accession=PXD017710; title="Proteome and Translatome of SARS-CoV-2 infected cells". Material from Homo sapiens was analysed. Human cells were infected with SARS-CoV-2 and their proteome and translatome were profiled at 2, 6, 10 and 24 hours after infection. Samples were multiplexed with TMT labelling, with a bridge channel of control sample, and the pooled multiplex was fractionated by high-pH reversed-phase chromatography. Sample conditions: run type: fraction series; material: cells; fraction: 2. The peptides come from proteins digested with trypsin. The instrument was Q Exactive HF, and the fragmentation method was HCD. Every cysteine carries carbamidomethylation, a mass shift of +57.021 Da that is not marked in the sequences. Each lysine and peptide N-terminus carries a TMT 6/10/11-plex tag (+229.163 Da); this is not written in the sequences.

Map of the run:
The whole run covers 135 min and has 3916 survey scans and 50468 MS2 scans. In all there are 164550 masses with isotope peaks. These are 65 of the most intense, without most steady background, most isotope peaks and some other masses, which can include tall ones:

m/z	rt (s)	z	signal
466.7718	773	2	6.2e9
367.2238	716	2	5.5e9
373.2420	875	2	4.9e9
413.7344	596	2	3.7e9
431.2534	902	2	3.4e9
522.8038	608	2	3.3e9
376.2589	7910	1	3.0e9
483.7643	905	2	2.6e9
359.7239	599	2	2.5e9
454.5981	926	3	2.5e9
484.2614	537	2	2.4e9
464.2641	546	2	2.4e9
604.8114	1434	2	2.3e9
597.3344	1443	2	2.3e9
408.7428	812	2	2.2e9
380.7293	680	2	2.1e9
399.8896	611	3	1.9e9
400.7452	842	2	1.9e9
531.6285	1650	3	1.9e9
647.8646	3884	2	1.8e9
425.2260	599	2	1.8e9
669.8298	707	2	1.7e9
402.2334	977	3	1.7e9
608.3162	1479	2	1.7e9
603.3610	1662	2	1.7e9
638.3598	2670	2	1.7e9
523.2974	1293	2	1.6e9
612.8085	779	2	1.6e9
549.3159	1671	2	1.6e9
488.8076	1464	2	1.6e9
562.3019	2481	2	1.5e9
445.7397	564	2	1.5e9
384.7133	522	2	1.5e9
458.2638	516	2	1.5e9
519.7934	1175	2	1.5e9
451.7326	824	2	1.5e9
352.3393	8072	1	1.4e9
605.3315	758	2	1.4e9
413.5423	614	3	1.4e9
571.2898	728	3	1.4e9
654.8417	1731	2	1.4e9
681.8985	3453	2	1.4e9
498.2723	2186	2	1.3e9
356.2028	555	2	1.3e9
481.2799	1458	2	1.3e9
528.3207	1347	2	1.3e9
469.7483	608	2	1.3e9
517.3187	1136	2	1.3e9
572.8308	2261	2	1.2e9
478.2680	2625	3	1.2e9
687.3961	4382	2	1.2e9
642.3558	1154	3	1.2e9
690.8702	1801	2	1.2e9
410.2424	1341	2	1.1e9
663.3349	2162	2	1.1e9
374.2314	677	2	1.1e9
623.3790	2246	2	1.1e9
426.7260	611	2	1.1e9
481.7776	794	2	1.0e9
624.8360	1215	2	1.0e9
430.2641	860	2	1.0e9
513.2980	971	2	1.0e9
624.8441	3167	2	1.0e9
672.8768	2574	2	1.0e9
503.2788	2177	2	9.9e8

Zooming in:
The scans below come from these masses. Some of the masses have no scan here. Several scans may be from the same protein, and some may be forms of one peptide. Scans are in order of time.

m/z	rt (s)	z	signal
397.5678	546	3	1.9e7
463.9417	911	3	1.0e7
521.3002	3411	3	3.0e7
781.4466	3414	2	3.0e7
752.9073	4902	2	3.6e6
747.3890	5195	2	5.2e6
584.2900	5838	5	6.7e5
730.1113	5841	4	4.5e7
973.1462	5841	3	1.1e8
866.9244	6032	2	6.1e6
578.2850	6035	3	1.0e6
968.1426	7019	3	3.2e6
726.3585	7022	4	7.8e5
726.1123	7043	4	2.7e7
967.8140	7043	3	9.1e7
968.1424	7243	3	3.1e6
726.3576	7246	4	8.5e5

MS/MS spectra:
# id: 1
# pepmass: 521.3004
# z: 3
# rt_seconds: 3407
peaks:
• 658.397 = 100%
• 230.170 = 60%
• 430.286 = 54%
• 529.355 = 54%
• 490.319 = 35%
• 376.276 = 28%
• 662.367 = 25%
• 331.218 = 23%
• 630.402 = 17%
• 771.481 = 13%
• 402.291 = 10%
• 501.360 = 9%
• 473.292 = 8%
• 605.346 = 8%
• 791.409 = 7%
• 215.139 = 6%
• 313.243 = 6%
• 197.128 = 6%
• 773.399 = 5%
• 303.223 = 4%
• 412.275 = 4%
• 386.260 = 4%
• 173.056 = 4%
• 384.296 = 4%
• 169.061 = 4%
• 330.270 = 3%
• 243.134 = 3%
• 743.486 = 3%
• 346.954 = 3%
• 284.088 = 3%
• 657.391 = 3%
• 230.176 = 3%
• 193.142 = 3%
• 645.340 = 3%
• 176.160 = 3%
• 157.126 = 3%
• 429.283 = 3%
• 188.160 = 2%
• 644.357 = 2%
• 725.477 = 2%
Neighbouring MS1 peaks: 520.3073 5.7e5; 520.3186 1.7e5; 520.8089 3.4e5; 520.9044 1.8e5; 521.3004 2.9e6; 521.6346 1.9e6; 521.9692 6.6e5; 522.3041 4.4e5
Plausible peptides:
1) TVVQ[Deamidated]LEGDNK	99%
Source protein: Fatty acid-binding protein, liver (FABP1, P07148) (or a close relative)
Marked peaks: [(173.056, "internal GD"), (215.139, "internal Q[Deamidated]L-CO"), (230.170, "cleaved tag"), (243.134, "internal Q[Deamidated]L"), (303.223, "a1"), (331.218, "b1"), (376.276, "y1"), (402.291, "a2"), (412.275, "b2-H2O"), (430.286, "b2"), (473.292, "y2-NH3"), (490.319, "y2"), (501.360, "a3"), (529.355, "b3"), (605.346, "y3"), (630.402, "a4"), (644.357, "y4-H2O"), (645.340, "y4-NH3"), (658.397, "b4"), (662.367, "y4"), (743.486, "a5"), (771.481, "b5"), (773.399, "y5-H2O"), (791.409, "y5")]

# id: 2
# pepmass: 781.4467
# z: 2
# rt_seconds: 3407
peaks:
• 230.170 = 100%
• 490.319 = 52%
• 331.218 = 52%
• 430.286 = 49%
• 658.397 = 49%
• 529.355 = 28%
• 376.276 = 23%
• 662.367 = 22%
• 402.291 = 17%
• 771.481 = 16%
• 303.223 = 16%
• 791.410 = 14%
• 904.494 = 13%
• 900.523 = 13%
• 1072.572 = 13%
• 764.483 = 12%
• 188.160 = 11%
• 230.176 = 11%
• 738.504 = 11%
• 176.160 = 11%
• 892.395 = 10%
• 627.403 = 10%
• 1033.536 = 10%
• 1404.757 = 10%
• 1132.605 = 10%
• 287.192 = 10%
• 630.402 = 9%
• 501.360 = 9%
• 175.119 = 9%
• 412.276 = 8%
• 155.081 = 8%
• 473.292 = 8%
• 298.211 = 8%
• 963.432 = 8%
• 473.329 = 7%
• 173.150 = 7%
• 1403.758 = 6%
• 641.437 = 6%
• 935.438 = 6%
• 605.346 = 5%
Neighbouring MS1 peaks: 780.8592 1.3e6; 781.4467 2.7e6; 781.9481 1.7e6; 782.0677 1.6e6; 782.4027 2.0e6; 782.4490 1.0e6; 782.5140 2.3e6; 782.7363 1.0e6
Same neutral mass as scan 1, at another charge and at about the same time. The peaks in common include scan 1's b3, b4, b5, y1, y2, y3, y4 and y5.
Plausible peptides:
1) TVVQ[Deamidated]LEGDNK	99%
Source protein: Fatty acid-binding protein, liver (FABP1, P07148) (or a close relative)
Marked peaks: [(230.170, "cleaved tag"), (303.223, "a1"), (331.218, "b1"), (376.276, "y1"), (402.291, "a2"), (412.276, "b2-H2O"), (430.286, "b2"), (473.292, "y2-NH3"), (490.319, "y2"), (501.360, "a3"), (529.355, "b3"), (605.346, "y3"), (630.402, "a4"), (658.397, "b4"), (662.367, "y4"), (771.481, "b5"), (791.410, "y5"), (900.523, "b6"), (904.494, "y6"), (1033.536, "y7"), (1072.572, "b8"), (1132.605, "y8")]

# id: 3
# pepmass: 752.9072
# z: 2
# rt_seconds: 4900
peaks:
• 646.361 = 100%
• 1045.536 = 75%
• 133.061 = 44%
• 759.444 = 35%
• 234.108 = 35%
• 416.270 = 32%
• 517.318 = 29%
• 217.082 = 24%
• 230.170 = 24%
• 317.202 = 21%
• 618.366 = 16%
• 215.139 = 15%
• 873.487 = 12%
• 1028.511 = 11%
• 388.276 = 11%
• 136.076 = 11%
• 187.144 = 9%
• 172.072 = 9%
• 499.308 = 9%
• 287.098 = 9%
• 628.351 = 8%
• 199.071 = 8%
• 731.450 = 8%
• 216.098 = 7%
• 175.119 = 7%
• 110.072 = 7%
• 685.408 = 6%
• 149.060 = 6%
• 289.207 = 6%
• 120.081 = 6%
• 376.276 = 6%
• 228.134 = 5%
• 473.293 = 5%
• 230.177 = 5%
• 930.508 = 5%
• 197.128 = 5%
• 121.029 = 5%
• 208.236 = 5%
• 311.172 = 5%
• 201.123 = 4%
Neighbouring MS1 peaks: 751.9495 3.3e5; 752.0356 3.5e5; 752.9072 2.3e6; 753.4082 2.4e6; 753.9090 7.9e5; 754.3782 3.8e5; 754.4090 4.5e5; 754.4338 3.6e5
Plausible peptides:
1) SVTELNGDIITN	99%
Source protein: Fatty acid-binding protein, liver (FABP1, P07148) (or a close relative)
Marked peaks: [(133.061, "y1"), (172.072, "internal NG"), (187.144, "internal IT-CO"), (197.128, "internal IT-H2O"), (201.123, "internal VT"), (215.139, "internal IT"), (216.098, "y2-H2O"), (217.082, "y2-NH3"), (228.134, "internal LN"), (230.170, "cleaved tag"), (234.108, "y2"), (287.098, "internal NGD"), (289.207, "a1"), (317.202, "b1"), (388.276, "a2"), (416.270, "b2"), (499.308, "b3-H2O"), (517.318, "b3"), (618.366, "a4"), (628.351, "b4-H2O"), (646.361, "b4"), (731.450, "a5"), (759.444, "b5"), (873.487, "b6"), (930.508, "b7"), (1028.511, "b8-NH3"), (1045.536, "b8")]

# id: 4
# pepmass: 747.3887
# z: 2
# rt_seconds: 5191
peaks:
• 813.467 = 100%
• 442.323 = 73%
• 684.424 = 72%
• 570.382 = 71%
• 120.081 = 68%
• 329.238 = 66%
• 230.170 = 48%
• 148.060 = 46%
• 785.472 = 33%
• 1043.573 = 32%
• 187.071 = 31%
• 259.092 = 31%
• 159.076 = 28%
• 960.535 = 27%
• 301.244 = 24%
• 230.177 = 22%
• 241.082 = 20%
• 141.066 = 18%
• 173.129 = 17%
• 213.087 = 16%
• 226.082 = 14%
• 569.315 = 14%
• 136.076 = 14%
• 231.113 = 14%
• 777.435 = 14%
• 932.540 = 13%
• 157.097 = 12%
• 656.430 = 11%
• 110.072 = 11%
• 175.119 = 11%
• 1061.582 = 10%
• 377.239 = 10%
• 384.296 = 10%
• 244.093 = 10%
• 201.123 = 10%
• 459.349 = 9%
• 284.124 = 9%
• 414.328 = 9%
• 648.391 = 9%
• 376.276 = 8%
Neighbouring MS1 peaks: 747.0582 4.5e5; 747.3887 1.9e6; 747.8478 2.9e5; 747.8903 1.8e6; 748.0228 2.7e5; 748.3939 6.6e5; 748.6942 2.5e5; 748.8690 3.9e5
Plausible peptides:
1) VIQNEFTVGEE	99%
Source protein: Fatty acid-binding protein, liver (FABP1, P07148) (or a close relative)
Marked peaks: [(120.081, "imm F"), (148.060, "y1"), (157.097, "internal VG"), (159.076, "internal GE-CO"), (173.129, "internal TV-CO"), (187.071, "internal GE"), (201.123, "internal TV"), (226.082, "internal NE-H2O"), (230.170, "cleaved tag"), (244.093, "internal NE"), (259.092, "y2-H2O"), (301.244, "a1"), (329.238, "b1"), (414.328, "a2"), (442.323, "b2"), (570.382, "b3"), (656.430, "a4"), (684.424, "b4"), (785.472, "a5"), (813.467, "b5"), (932.540, "a6"), (960.535, "b6"), (1043.573, "b7-H2O"), (1061.582, "b7")]

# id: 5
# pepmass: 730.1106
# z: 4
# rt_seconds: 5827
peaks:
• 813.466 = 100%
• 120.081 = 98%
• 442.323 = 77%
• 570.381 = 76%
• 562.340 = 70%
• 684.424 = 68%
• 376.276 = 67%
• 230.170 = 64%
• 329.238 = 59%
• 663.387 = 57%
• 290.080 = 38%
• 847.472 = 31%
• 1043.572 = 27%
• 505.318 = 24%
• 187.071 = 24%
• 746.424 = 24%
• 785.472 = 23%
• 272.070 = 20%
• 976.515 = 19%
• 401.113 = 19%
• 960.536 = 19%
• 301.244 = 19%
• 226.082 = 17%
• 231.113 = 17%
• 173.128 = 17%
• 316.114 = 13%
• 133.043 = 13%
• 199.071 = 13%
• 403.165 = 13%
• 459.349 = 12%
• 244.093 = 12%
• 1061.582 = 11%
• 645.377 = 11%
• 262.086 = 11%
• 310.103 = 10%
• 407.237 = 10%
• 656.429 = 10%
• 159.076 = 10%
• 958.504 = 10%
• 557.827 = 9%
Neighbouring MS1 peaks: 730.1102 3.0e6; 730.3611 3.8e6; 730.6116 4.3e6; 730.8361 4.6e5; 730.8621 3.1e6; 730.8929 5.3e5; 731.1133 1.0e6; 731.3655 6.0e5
Against scan 4, this peptide measures about 1423.65 Da heavier. The peaks in common include that scan's b1, b2, b3, b4, b5, b6 and b7.
Plausible peptides:
1) VIQNEFTVGEECELETM[Oxidation]TGEK	99%
Source protein: Fatty acid-binding protein, liver (FABP1, P07148) (or a close relative)
Marked peaks: [(120.081, "imm F"), (133.043, "imm C(cam)"), (159.076, "internal TG"), (187.071, "internal GE"), (226.082, "internal NE-H2O"), (230.170, "cleaved tag"), (244.093, "internal NE"), (262.086, "internal EC-CO"), (272.070, "internal EC-H2O"), (290.080, "internal EC"), (301.244, "a1"), (316.114, "internal GEE"), (329.238, "b1"), (376.276, "y1"), (403.165, "internal CEL"), (442.323, "b2"), (505.318, "y2"), (562.340, "y3"), (570.381, "b3"), (645.377, "y4-H2O"), (656.429, "a4"), (663.387, "y4"), (684.424, "b4"), (746.424, "y5-CH4SO"), (785.472, "a5"), (813.466, "b5"), (847.472, "y6-CH4SO"), (960.536, "b6"), (976.515, "y7-CH4SO"), (1043.572, "b7-H2O"), (1061.582, "b7")]

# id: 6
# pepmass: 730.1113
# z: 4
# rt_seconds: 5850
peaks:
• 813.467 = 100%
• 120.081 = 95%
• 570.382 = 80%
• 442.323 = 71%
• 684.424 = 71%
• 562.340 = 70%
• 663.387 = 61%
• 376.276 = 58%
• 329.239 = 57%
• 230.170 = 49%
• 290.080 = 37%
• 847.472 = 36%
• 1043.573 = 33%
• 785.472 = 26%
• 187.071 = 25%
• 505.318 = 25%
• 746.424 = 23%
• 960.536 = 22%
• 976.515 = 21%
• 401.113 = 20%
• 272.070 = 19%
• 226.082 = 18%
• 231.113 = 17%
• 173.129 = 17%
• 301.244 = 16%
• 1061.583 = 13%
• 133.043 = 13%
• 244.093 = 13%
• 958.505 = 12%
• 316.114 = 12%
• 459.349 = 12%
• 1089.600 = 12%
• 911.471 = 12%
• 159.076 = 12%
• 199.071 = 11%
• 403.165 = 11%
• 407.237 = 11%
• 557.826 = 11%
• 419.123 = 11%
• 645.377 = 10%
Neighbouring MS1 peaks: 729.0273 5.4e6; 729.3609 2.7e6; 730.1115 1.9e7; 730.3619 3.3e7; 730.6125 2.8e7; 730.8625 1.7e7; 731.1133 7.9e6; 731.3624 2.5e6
The same precursor as scan 5 and at about the same time. The peaks in common include that scan's b4, b5, b6, b7, y1, y2, y3 and y4.
Plausible peptides:
1) VIQNEFTVGEECELETM[Oxidation]TGEK	99%
Source protein: Fatty acid-binding protein, liver (FABP1, P07148) (or a close relative)
Marked peaks: [(120.081, "imm F"), (133.043, "imm C(cam)"), (159.076, "internal TG"), (187.071, "internal GE"), (226.082, "internal NE-H2O"), (230.170, "cleaved tag"), (244.093, "internal NE"), (272.070, "internal EC-H2O"), (290.080, "internal EC"), (301.244, "a1"), (316.114, "internal GEE"), (329.239, "b1"), (376.276, "y1"), (401.113, "internal EEC-H2O"), (403.165, "internal CEL"), (419.123, "internal EEC"), (442.323, "b2"), (505.318, "y2"), (562.340, "y3"), (570.382, "b3"), (645.377, "y4-H2O"), (663.387, "y4"), (684.424, "b4"), (746.424, "y5-CH4SO"), (785.472, "a5"), (813.467, "b5"), (847.472, "y6-CH4SO"), (911.471, "y6"), (960.536, "b6"), (976.515, "y7-CH4SO"), (1043.573, "b7-H2O"), (1061.583, "b7"), (1089.600, "y8-CH4SO")]

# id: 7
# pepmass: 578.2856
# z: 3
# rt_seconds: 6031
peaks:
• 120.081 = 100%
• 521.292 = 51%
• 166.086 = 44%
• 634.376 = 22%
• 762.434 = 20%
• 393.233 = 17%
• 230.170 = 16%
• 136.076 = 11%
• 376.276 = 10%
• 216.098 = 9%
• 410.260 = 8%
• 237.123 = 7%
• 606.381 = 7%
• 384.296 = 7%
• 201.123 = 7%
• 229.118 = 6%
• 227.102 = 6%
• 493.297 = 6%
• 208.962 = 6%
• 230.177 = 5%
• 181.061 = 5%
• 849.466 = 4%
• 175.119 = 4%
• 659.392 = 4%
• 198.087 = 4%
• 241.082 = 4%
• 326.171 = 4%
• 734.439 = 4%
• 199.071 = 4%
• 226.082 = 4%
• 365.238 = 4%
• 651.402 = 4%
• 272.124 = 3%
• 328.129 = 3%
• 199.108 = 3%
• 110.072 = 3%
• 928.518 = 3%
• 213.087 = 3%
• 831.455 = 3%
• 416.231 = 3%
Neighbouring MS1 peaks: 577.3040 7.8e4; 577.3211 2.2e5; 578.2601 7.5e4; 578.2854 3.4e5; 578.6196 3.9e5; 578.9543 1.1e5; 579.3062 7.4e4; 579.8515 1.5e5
Plausible peptides:
1) YQLQSQENFEAF	99%
Source protein: Fatty acid-binding protein, liver (FABP1, P07148)
Marked peaks: [(120.081, "imm F"), (136.076, "imm Y"), (166.086, "y1"), (198.087, "internal QS-H2O"), (216.098, "internal QS"), (230.170, "cleaved tag"), (237.123, "y2"), (365.238, "a1"), (393.233, "b1"), (493.297, "a2"), (521.292, "b2"), (606.381, "a3"), (634.376, "b3"), (734.439, "a4"), (762.434, "b4"), (831.455, "b5-H2O"), (849.466, "b5")]

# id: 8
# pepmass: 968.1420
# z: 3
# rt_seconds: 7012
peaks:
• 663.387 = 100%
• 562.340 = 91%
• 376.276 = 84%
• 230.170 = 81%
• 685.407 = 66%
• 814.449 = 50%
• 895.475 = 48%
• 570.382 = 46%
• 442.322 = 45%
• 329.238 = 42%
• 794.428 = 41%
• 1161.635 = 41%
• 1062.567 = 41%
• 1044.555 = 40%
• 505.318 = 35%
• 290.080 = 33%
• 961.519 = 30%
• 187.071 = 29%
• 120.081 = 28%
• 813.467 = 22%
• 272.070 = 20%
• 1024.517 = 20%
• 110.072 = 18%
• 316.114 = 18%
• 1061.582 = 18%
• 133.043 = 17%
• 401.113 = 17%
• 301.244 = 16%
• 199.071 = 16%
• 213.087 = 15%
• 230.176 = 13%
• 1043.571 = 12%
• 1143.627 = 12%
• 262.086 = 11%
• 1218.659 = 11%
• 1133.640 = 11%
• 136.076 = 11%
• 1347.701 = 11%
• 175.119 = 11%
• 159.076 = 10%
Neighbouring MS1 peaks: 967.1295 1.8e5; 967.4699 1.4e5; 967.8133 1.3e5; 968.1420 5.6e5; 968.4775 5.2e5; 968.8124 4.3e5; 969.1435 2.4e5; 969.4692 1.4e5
Relative to scan 5, this peptide measures about 15.01 Da lighter. Recurring here: that scan's b1, b2, b3, y1, y2, y3 and y4.
Plausible peptides:
1) VIQN[Deamidated]EFTVGEECELETMTGEK	98%
Source protein: Fatty acid-binding protein, liver (FABP1, P07148) (or a close relative)
Marked peaks: [(120.081, "imm F"), (133.043, "imm C(cam)"), (159.076, "internal TG"), (187.071, "internal GE"), (230.170, "cleaved tag"), (262.086, "internal EC-CO"), (272.070, "internal EC-H2O"), (290.080, "internal EC"), (301.244, "a1"), (316.114, "internal GEE"), (329.238, "b1"), (376.276, "y1"), (442.322, "b2"), (505.318, "y2"), (562.340, "y3"), (570.382, "b3"), (663.387, "y4"), (685.407, "b4"), (794.428, "y5"), (814.449, "b5"), (895.475, "y6"), (961.519, "b6"), (1024.517, "y7"), (1044.555, "b7-H2O"), (1062.567, "b7"), (1133.640, "a8"), (1143.627, "b8-H2O"), (1161.635, "b8"), (1218.659, "b9"), (1347.701, "b10")]

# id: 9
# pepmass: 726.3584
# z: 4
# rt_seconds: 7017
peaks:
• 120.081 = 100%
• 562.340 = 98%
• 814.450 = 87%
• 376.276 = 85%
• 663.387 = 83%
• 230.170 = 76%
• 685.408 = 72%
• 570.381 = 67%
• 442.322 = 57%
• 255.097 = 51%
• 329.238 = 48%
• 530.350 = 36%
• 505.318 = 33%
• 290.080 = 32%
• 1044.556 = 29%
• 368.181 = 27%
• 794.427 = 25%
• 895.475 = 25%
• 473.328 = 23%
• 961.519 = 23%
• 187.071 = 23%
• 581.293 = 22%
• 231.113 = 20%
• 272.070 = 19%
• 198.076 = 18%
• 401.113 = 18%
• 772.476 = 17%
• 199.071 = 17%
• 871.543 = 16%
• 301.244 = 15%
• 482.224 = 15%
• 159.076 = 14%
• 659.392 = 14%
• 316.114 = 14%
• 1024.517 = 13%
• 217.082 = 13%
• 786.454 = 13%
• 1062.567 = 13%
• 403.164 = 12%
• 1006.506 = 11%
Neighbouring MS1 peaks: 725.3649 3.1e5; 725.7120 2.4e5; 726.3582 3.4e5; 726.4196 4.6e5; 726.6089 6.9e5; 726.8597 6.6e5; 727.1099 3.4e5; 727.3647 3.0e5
The same neutral mass as scan 8, at another charge and at about the same time. Recurring here: scan 8's b7, y1, y2, y3, y4, y5, y6 and y7.
Plausible peptides:
1) VIQN[Deamidated]EFTVGEECELETMTGEK	98%
Source protein: Fatty acid-binding protein, liver (FABP1, P07148) (or a close relative)
Marked peaks: [(120.081, "imm F"), (159.076, "internal TG"), (187.071, "internal GE"), (230.170, "cleaved tag"), (272.070, "internal EC-H2O"), (290.080, "internal EC"), (301.244, "a1"), (316.114, "internal GEE"), (329.238, "b1"), (376.276, "y1"), (403.164, "internal CEL"), (442.322, "b2"), (505.318, "y2"), (562.340, "y3"), (570.381, "b3"), (663.387, "y4"), (685.408, "b4"), (786.454, "a5"), (794.427, "y5"), (814.450, "b5"), (895.475, "y6"), (961.519, "b6"), (1006.506, "y7-H2O"), (1024.517, "y7"), (1044.556, "b7-H2O"), (1062.567, "b7")]

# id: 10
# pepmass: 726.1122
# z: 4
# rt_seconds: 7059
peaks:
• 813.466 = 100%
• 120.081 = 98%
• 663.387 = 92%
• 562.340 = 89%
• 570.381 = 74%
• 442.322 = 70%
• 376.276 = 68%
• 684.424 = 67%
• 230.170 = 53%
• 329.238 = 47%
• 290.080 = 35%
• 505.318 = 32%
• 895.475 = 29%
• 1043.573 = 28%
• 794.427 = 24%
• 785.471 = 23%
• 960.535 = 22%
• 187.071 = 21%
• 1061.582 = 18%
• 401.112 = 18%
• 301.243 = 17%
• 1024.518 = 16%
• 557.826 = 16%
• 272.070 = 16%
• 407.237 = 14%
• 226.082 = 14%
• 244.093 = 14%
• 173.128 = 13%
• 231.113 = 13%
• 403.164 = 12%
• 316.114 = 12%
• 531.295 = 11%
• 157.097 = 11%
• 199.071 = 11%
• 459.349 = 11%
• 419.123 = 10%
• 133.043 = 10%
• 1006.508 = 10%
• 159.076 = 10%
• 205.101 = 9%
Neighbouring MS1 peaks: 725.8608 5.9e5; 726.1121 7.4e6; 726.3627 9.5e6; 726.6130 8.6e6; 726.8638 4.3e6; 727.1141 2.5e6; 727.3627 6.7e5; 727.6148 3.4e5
Relative to scan 8, this peptide measures about 0.98 Da lighter. The peaks in common include that scan's b3, y1, y2, y3, y4, y5, y6 and y7. Moved by the same mass: that scan's b4 to 684.424, b5 to 813.466, b6 to 960.535, b7 to 1061.582.
Plausible peptides:
1) VIQNEFTVGEECELETMTGEK	99%
Source protein: Fatty acid-binding protein, liver (FABP1, P07148) (or a close relative)
Marked peaks: [(120.081, "imm F"), (133.043, "imm C(cam)"), (157.097, "internal VG"), (159.076, "internal TG"), (187.071, "internal GE"), (226.082, "internal NE-H2O"), (230.170, "cleaved tag"), (244.093, "internal NE"), (272.070, "internal EC-H2O"), (290.080, "internal EC"), (301.243, "a1"), (316.114, "internal GEE"), (329.238, "b1"), (376.276, "y1"), (401.112, "internal EEC-H2O"), (403.164, "internal CEL"), (419.123, "internal EEC"), (442.322, "b2"), (505.318, "y2"), (562.340, "y3"), (570.381, "b3"), (663.387, "y4"), (684.424, "b4"), (785.471, "a5"), (794.427, "y5"), (813.466, "b5"), (895.475, "y6"), (960.535, "b6"), (1006.508, "y7-H2O"), (1024.518, "y7"), (1043.573, "b7-H2O"), (1061.582, "b7")]

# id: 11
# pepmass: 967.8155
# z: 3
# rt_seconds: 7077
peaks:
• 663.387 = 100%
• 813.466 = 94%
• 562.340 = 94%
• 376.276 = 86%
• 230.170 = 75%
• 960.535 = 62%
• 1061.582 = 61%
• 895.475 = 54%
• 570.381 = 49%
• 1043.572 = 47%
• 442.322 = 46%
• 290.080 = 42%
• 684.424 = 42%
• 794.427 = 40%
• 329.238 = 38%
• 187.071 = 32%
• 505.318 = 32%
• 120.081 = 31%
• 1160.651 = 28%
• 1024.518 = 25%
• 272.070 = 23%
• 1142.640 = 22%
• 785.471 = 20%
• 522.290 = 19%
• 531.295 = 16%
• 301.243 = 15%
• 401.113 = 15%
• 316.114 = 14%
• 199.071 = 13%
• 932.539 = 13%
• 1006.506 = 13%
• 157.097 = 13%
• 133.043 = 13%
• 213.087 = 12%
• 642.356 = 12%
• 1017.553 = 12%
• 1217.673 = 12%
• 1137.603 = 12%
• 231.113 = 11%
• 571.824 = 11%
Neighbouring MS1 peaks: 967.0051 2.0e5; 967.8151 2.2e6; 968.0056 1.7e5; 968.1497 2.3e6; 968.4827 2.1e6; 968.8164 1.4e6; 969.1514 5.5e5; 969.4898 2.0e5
Same neutral mass as scan 10, in a different charge state and at about the same time. Shared peaks include scan 10's b7, y1, y2, y3, y4, y5, y6 and y7.
Plausible peptides:
1) VIQNEFTVGEECELETMTGEK	99%
Source protein: Fatty acid-binding protein, liver (FABP1, P07148) (or a close relative)
Marked peaks: [(120.081, "imm F"), (133.043, "imm C(cam)"), (157.097, "internal VG"), (187.071, "internal GE"), (230.170, "cleaved tag"), (272.070, "internal EC-H2O"), (290.080, "internal EC"), (301.243, "a1"), (316.114, "internal GEE"), (329.238, "b1"), (376.276, "y1"), (442.322, "b2"), (505.318, "y2"), (562.340, "y3"), (570.381, "b3"), (663.387, "y4"), (684.424, "b4"), (785.471, "a5"), (794.427, "y5"), (813.466, "b5"), (895.475, "y6"), (932.539, "a6"), (960.535, "b6"), (1006.506, "y7-H2O"), (1024.518, "y7"), (1043.572, "b7-H2O"), (1061.582, "b7"), (1137.603, "y8"), (1142.640, "b8-H2O"), (1160.651, "b8"), (1217.673, "b9")]

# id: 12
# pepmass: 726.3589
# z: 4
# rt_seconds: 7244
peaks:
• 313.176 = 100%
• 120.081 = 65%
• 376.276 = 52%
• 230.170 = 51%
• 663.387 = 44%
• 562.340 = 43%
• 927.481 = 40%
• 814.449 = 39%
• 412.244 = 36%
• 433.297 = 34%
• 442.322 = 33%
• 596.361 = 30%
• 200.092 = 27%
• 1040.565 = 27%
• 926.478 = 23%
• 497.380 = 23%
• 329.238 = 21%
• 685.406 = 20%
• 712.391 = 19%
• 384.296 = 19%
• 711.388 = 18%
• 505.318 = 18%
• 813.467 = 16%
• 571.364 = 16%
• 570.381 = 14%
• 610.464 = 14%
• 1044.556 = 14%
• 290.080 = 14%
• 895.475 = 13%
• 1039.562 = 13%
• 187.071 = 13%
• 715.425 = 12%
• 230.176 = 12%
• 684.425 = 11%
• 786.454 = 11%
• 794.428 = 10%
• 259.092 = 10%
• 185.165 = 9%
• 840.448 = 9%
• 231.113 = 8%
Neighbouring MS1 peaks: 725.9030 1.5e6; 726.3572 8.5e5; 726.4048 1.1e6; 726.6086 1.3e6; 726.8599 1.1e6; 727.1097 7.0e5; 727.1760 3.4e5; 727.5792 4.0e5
The same precursor as scan 9, but 4 min later. Recurring here: that scan's b4, b5, y1, y2, y3, y4, y5 and y6.
Plausible peptides:
1) VIQN[Deamidated]EFTVGEECELETMTGEK	60%
2) VIQ[Deamidated]NEFTVGEECELETMTGEK	35%
Positional isomers that this scan does not fully resolve.
Source protein: Fatty acid-binding protein, liver (FABP1, P07148) (or a close relative)
Marked peaks (top candidate): [(120.081, "imm F"), (230.170, "cleaved tag"), (329.238, "b1"), (376.276, "y1"), (442.322, "b2"), (505.318, "y2"), (562.340, "y3"), (570.381, "b3"), (663.387, "y4"), (685.406, "b4"), (786.454, "a5"), (794.428, "y5"), (814.449, "b5"), (895.475, "y6"), (1044.556, "b7-H2O")]

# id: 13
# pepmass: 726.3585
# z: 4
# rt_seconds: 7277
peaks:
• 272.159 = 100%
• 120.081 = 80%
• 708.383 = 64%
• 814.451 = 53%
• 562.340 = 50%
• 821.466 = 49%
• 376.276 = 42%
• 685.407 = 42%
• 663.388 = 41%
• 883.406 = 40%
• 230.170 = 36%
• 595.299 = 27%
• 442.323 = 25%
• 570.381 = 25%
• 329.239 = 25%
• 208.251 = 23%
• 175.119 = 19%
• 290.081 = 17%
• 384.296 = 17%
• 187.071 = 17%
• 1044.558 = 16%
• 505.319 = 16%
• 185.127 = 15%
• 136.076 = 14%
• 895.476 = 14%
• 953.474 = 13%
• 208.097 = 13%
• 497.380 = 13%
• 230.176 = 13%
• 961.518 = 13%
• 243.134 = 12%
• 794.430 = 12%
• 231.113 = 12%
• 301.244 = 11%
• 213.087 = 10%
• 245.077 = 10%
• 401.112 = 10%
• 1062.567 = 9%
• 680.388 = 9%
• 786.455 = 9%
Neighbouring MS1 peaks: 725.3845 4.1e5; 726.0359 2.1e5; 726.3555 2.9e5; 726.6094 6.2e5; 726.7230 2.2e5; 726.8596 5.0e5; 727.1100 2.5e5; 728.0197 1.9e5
Same precursor as scan 9, but 4 min later. Shared peaks include scan 9's b6, b7, y1, y2, y3, y4, y5 and y6.
Plausible peptides:
1) VIQN[Deamidated]EFTVGEECELETMTGEK	98%
Source protein: Fatty acid-binding protein, liver (FABP1, P07148) (or a close relative)
Marked peaks: [(120.081, "imm F"), (187.071, "internal GE"), (230.170, "cleaved tag"), (243.134, "internal EL"), (245.077, "internal N[Deamidated]E"), (290.081, "internal EC"), (301.244, "a1"), (329.239, "b1"), (376.276, "y1"), (442.323, "b2"), (505.319, "y2"), (562.340, "y3"), (570.381, "b3"), (663.388, "y4"), (685.407, "b4"), (786.455, "a5"), (794.430, "y5"), (814.451, "b5"), (895.476, "y6"), (961.518, "b6"), (1044.558, "b7-H2O"), (1062.567, "b7")]

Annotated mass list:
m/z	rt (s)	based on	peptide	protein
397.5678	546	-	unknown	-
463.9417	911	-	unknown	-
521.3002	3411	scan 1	TVVQ[Deamidated]LEGDNK	FABP1 (or a close relative)
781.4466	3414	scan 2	TVVQ[Deamidated]LEGDNK	FABP1 (or a close relative)
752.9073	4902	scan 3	SVTELNGDIITN	FABP1 (or a close relative)
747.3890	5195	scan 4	VIQNEFTVGEE	FABP1 (or a close relative)
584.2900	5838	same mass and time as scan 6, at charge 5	VIQNEFTVGEECELETM[Oxidation]TGEK	FABP1 (or a close relative)
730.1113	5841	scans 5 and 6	VIQNEFTVGEECELETM[Oxidation]TGEK	FABP1 (or a close relative)
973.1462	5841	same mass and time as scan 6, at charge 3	VIQNEFTVGEECELETM[Oxidation]TGEK	FABP1 (or a close relative)
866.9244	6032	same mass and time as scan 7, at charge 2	YQLQSQENFEAF	FABP1
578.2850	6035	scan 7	YQLQSQENFEAF	FABP1
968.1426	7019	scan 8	VIQN[Deamidated]EFTVGEECELETMTGEK	FABP1 (or a close relative)
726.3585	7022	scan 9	VIQN[Deamidated]EFTVGEECELETMTGEK	FABP1 (or a close relative)
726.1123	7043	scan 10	VIQNEFTVGEECELETMTGEK	FABP1 (or a close relative)
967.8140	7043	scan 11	VIQNEFTVGEECELETMTGEK	FABP1 (or a close relative)
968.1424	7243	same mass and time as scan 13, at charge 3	VIQN[Deamidated]EFTVGEECELETMTGEK	FABP1 (or a close relative)
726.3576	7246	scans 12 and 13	VIQN[Deamidated]EFTVGEECELETMTGEK	FABP1 (or a close relative)

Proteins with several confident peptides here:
- Scans 1, 2, 3, 4, 5, 6, 7, 8, 9, 10, 11, 12 and 13: 5 peptides of Fatty acid-binding protein, liver (FABP1, P07148). These scans cover residues 7-18, 58-78, 81-90 and 100-111 of its 127 residues. 4 of the peptides could also come from a close relative.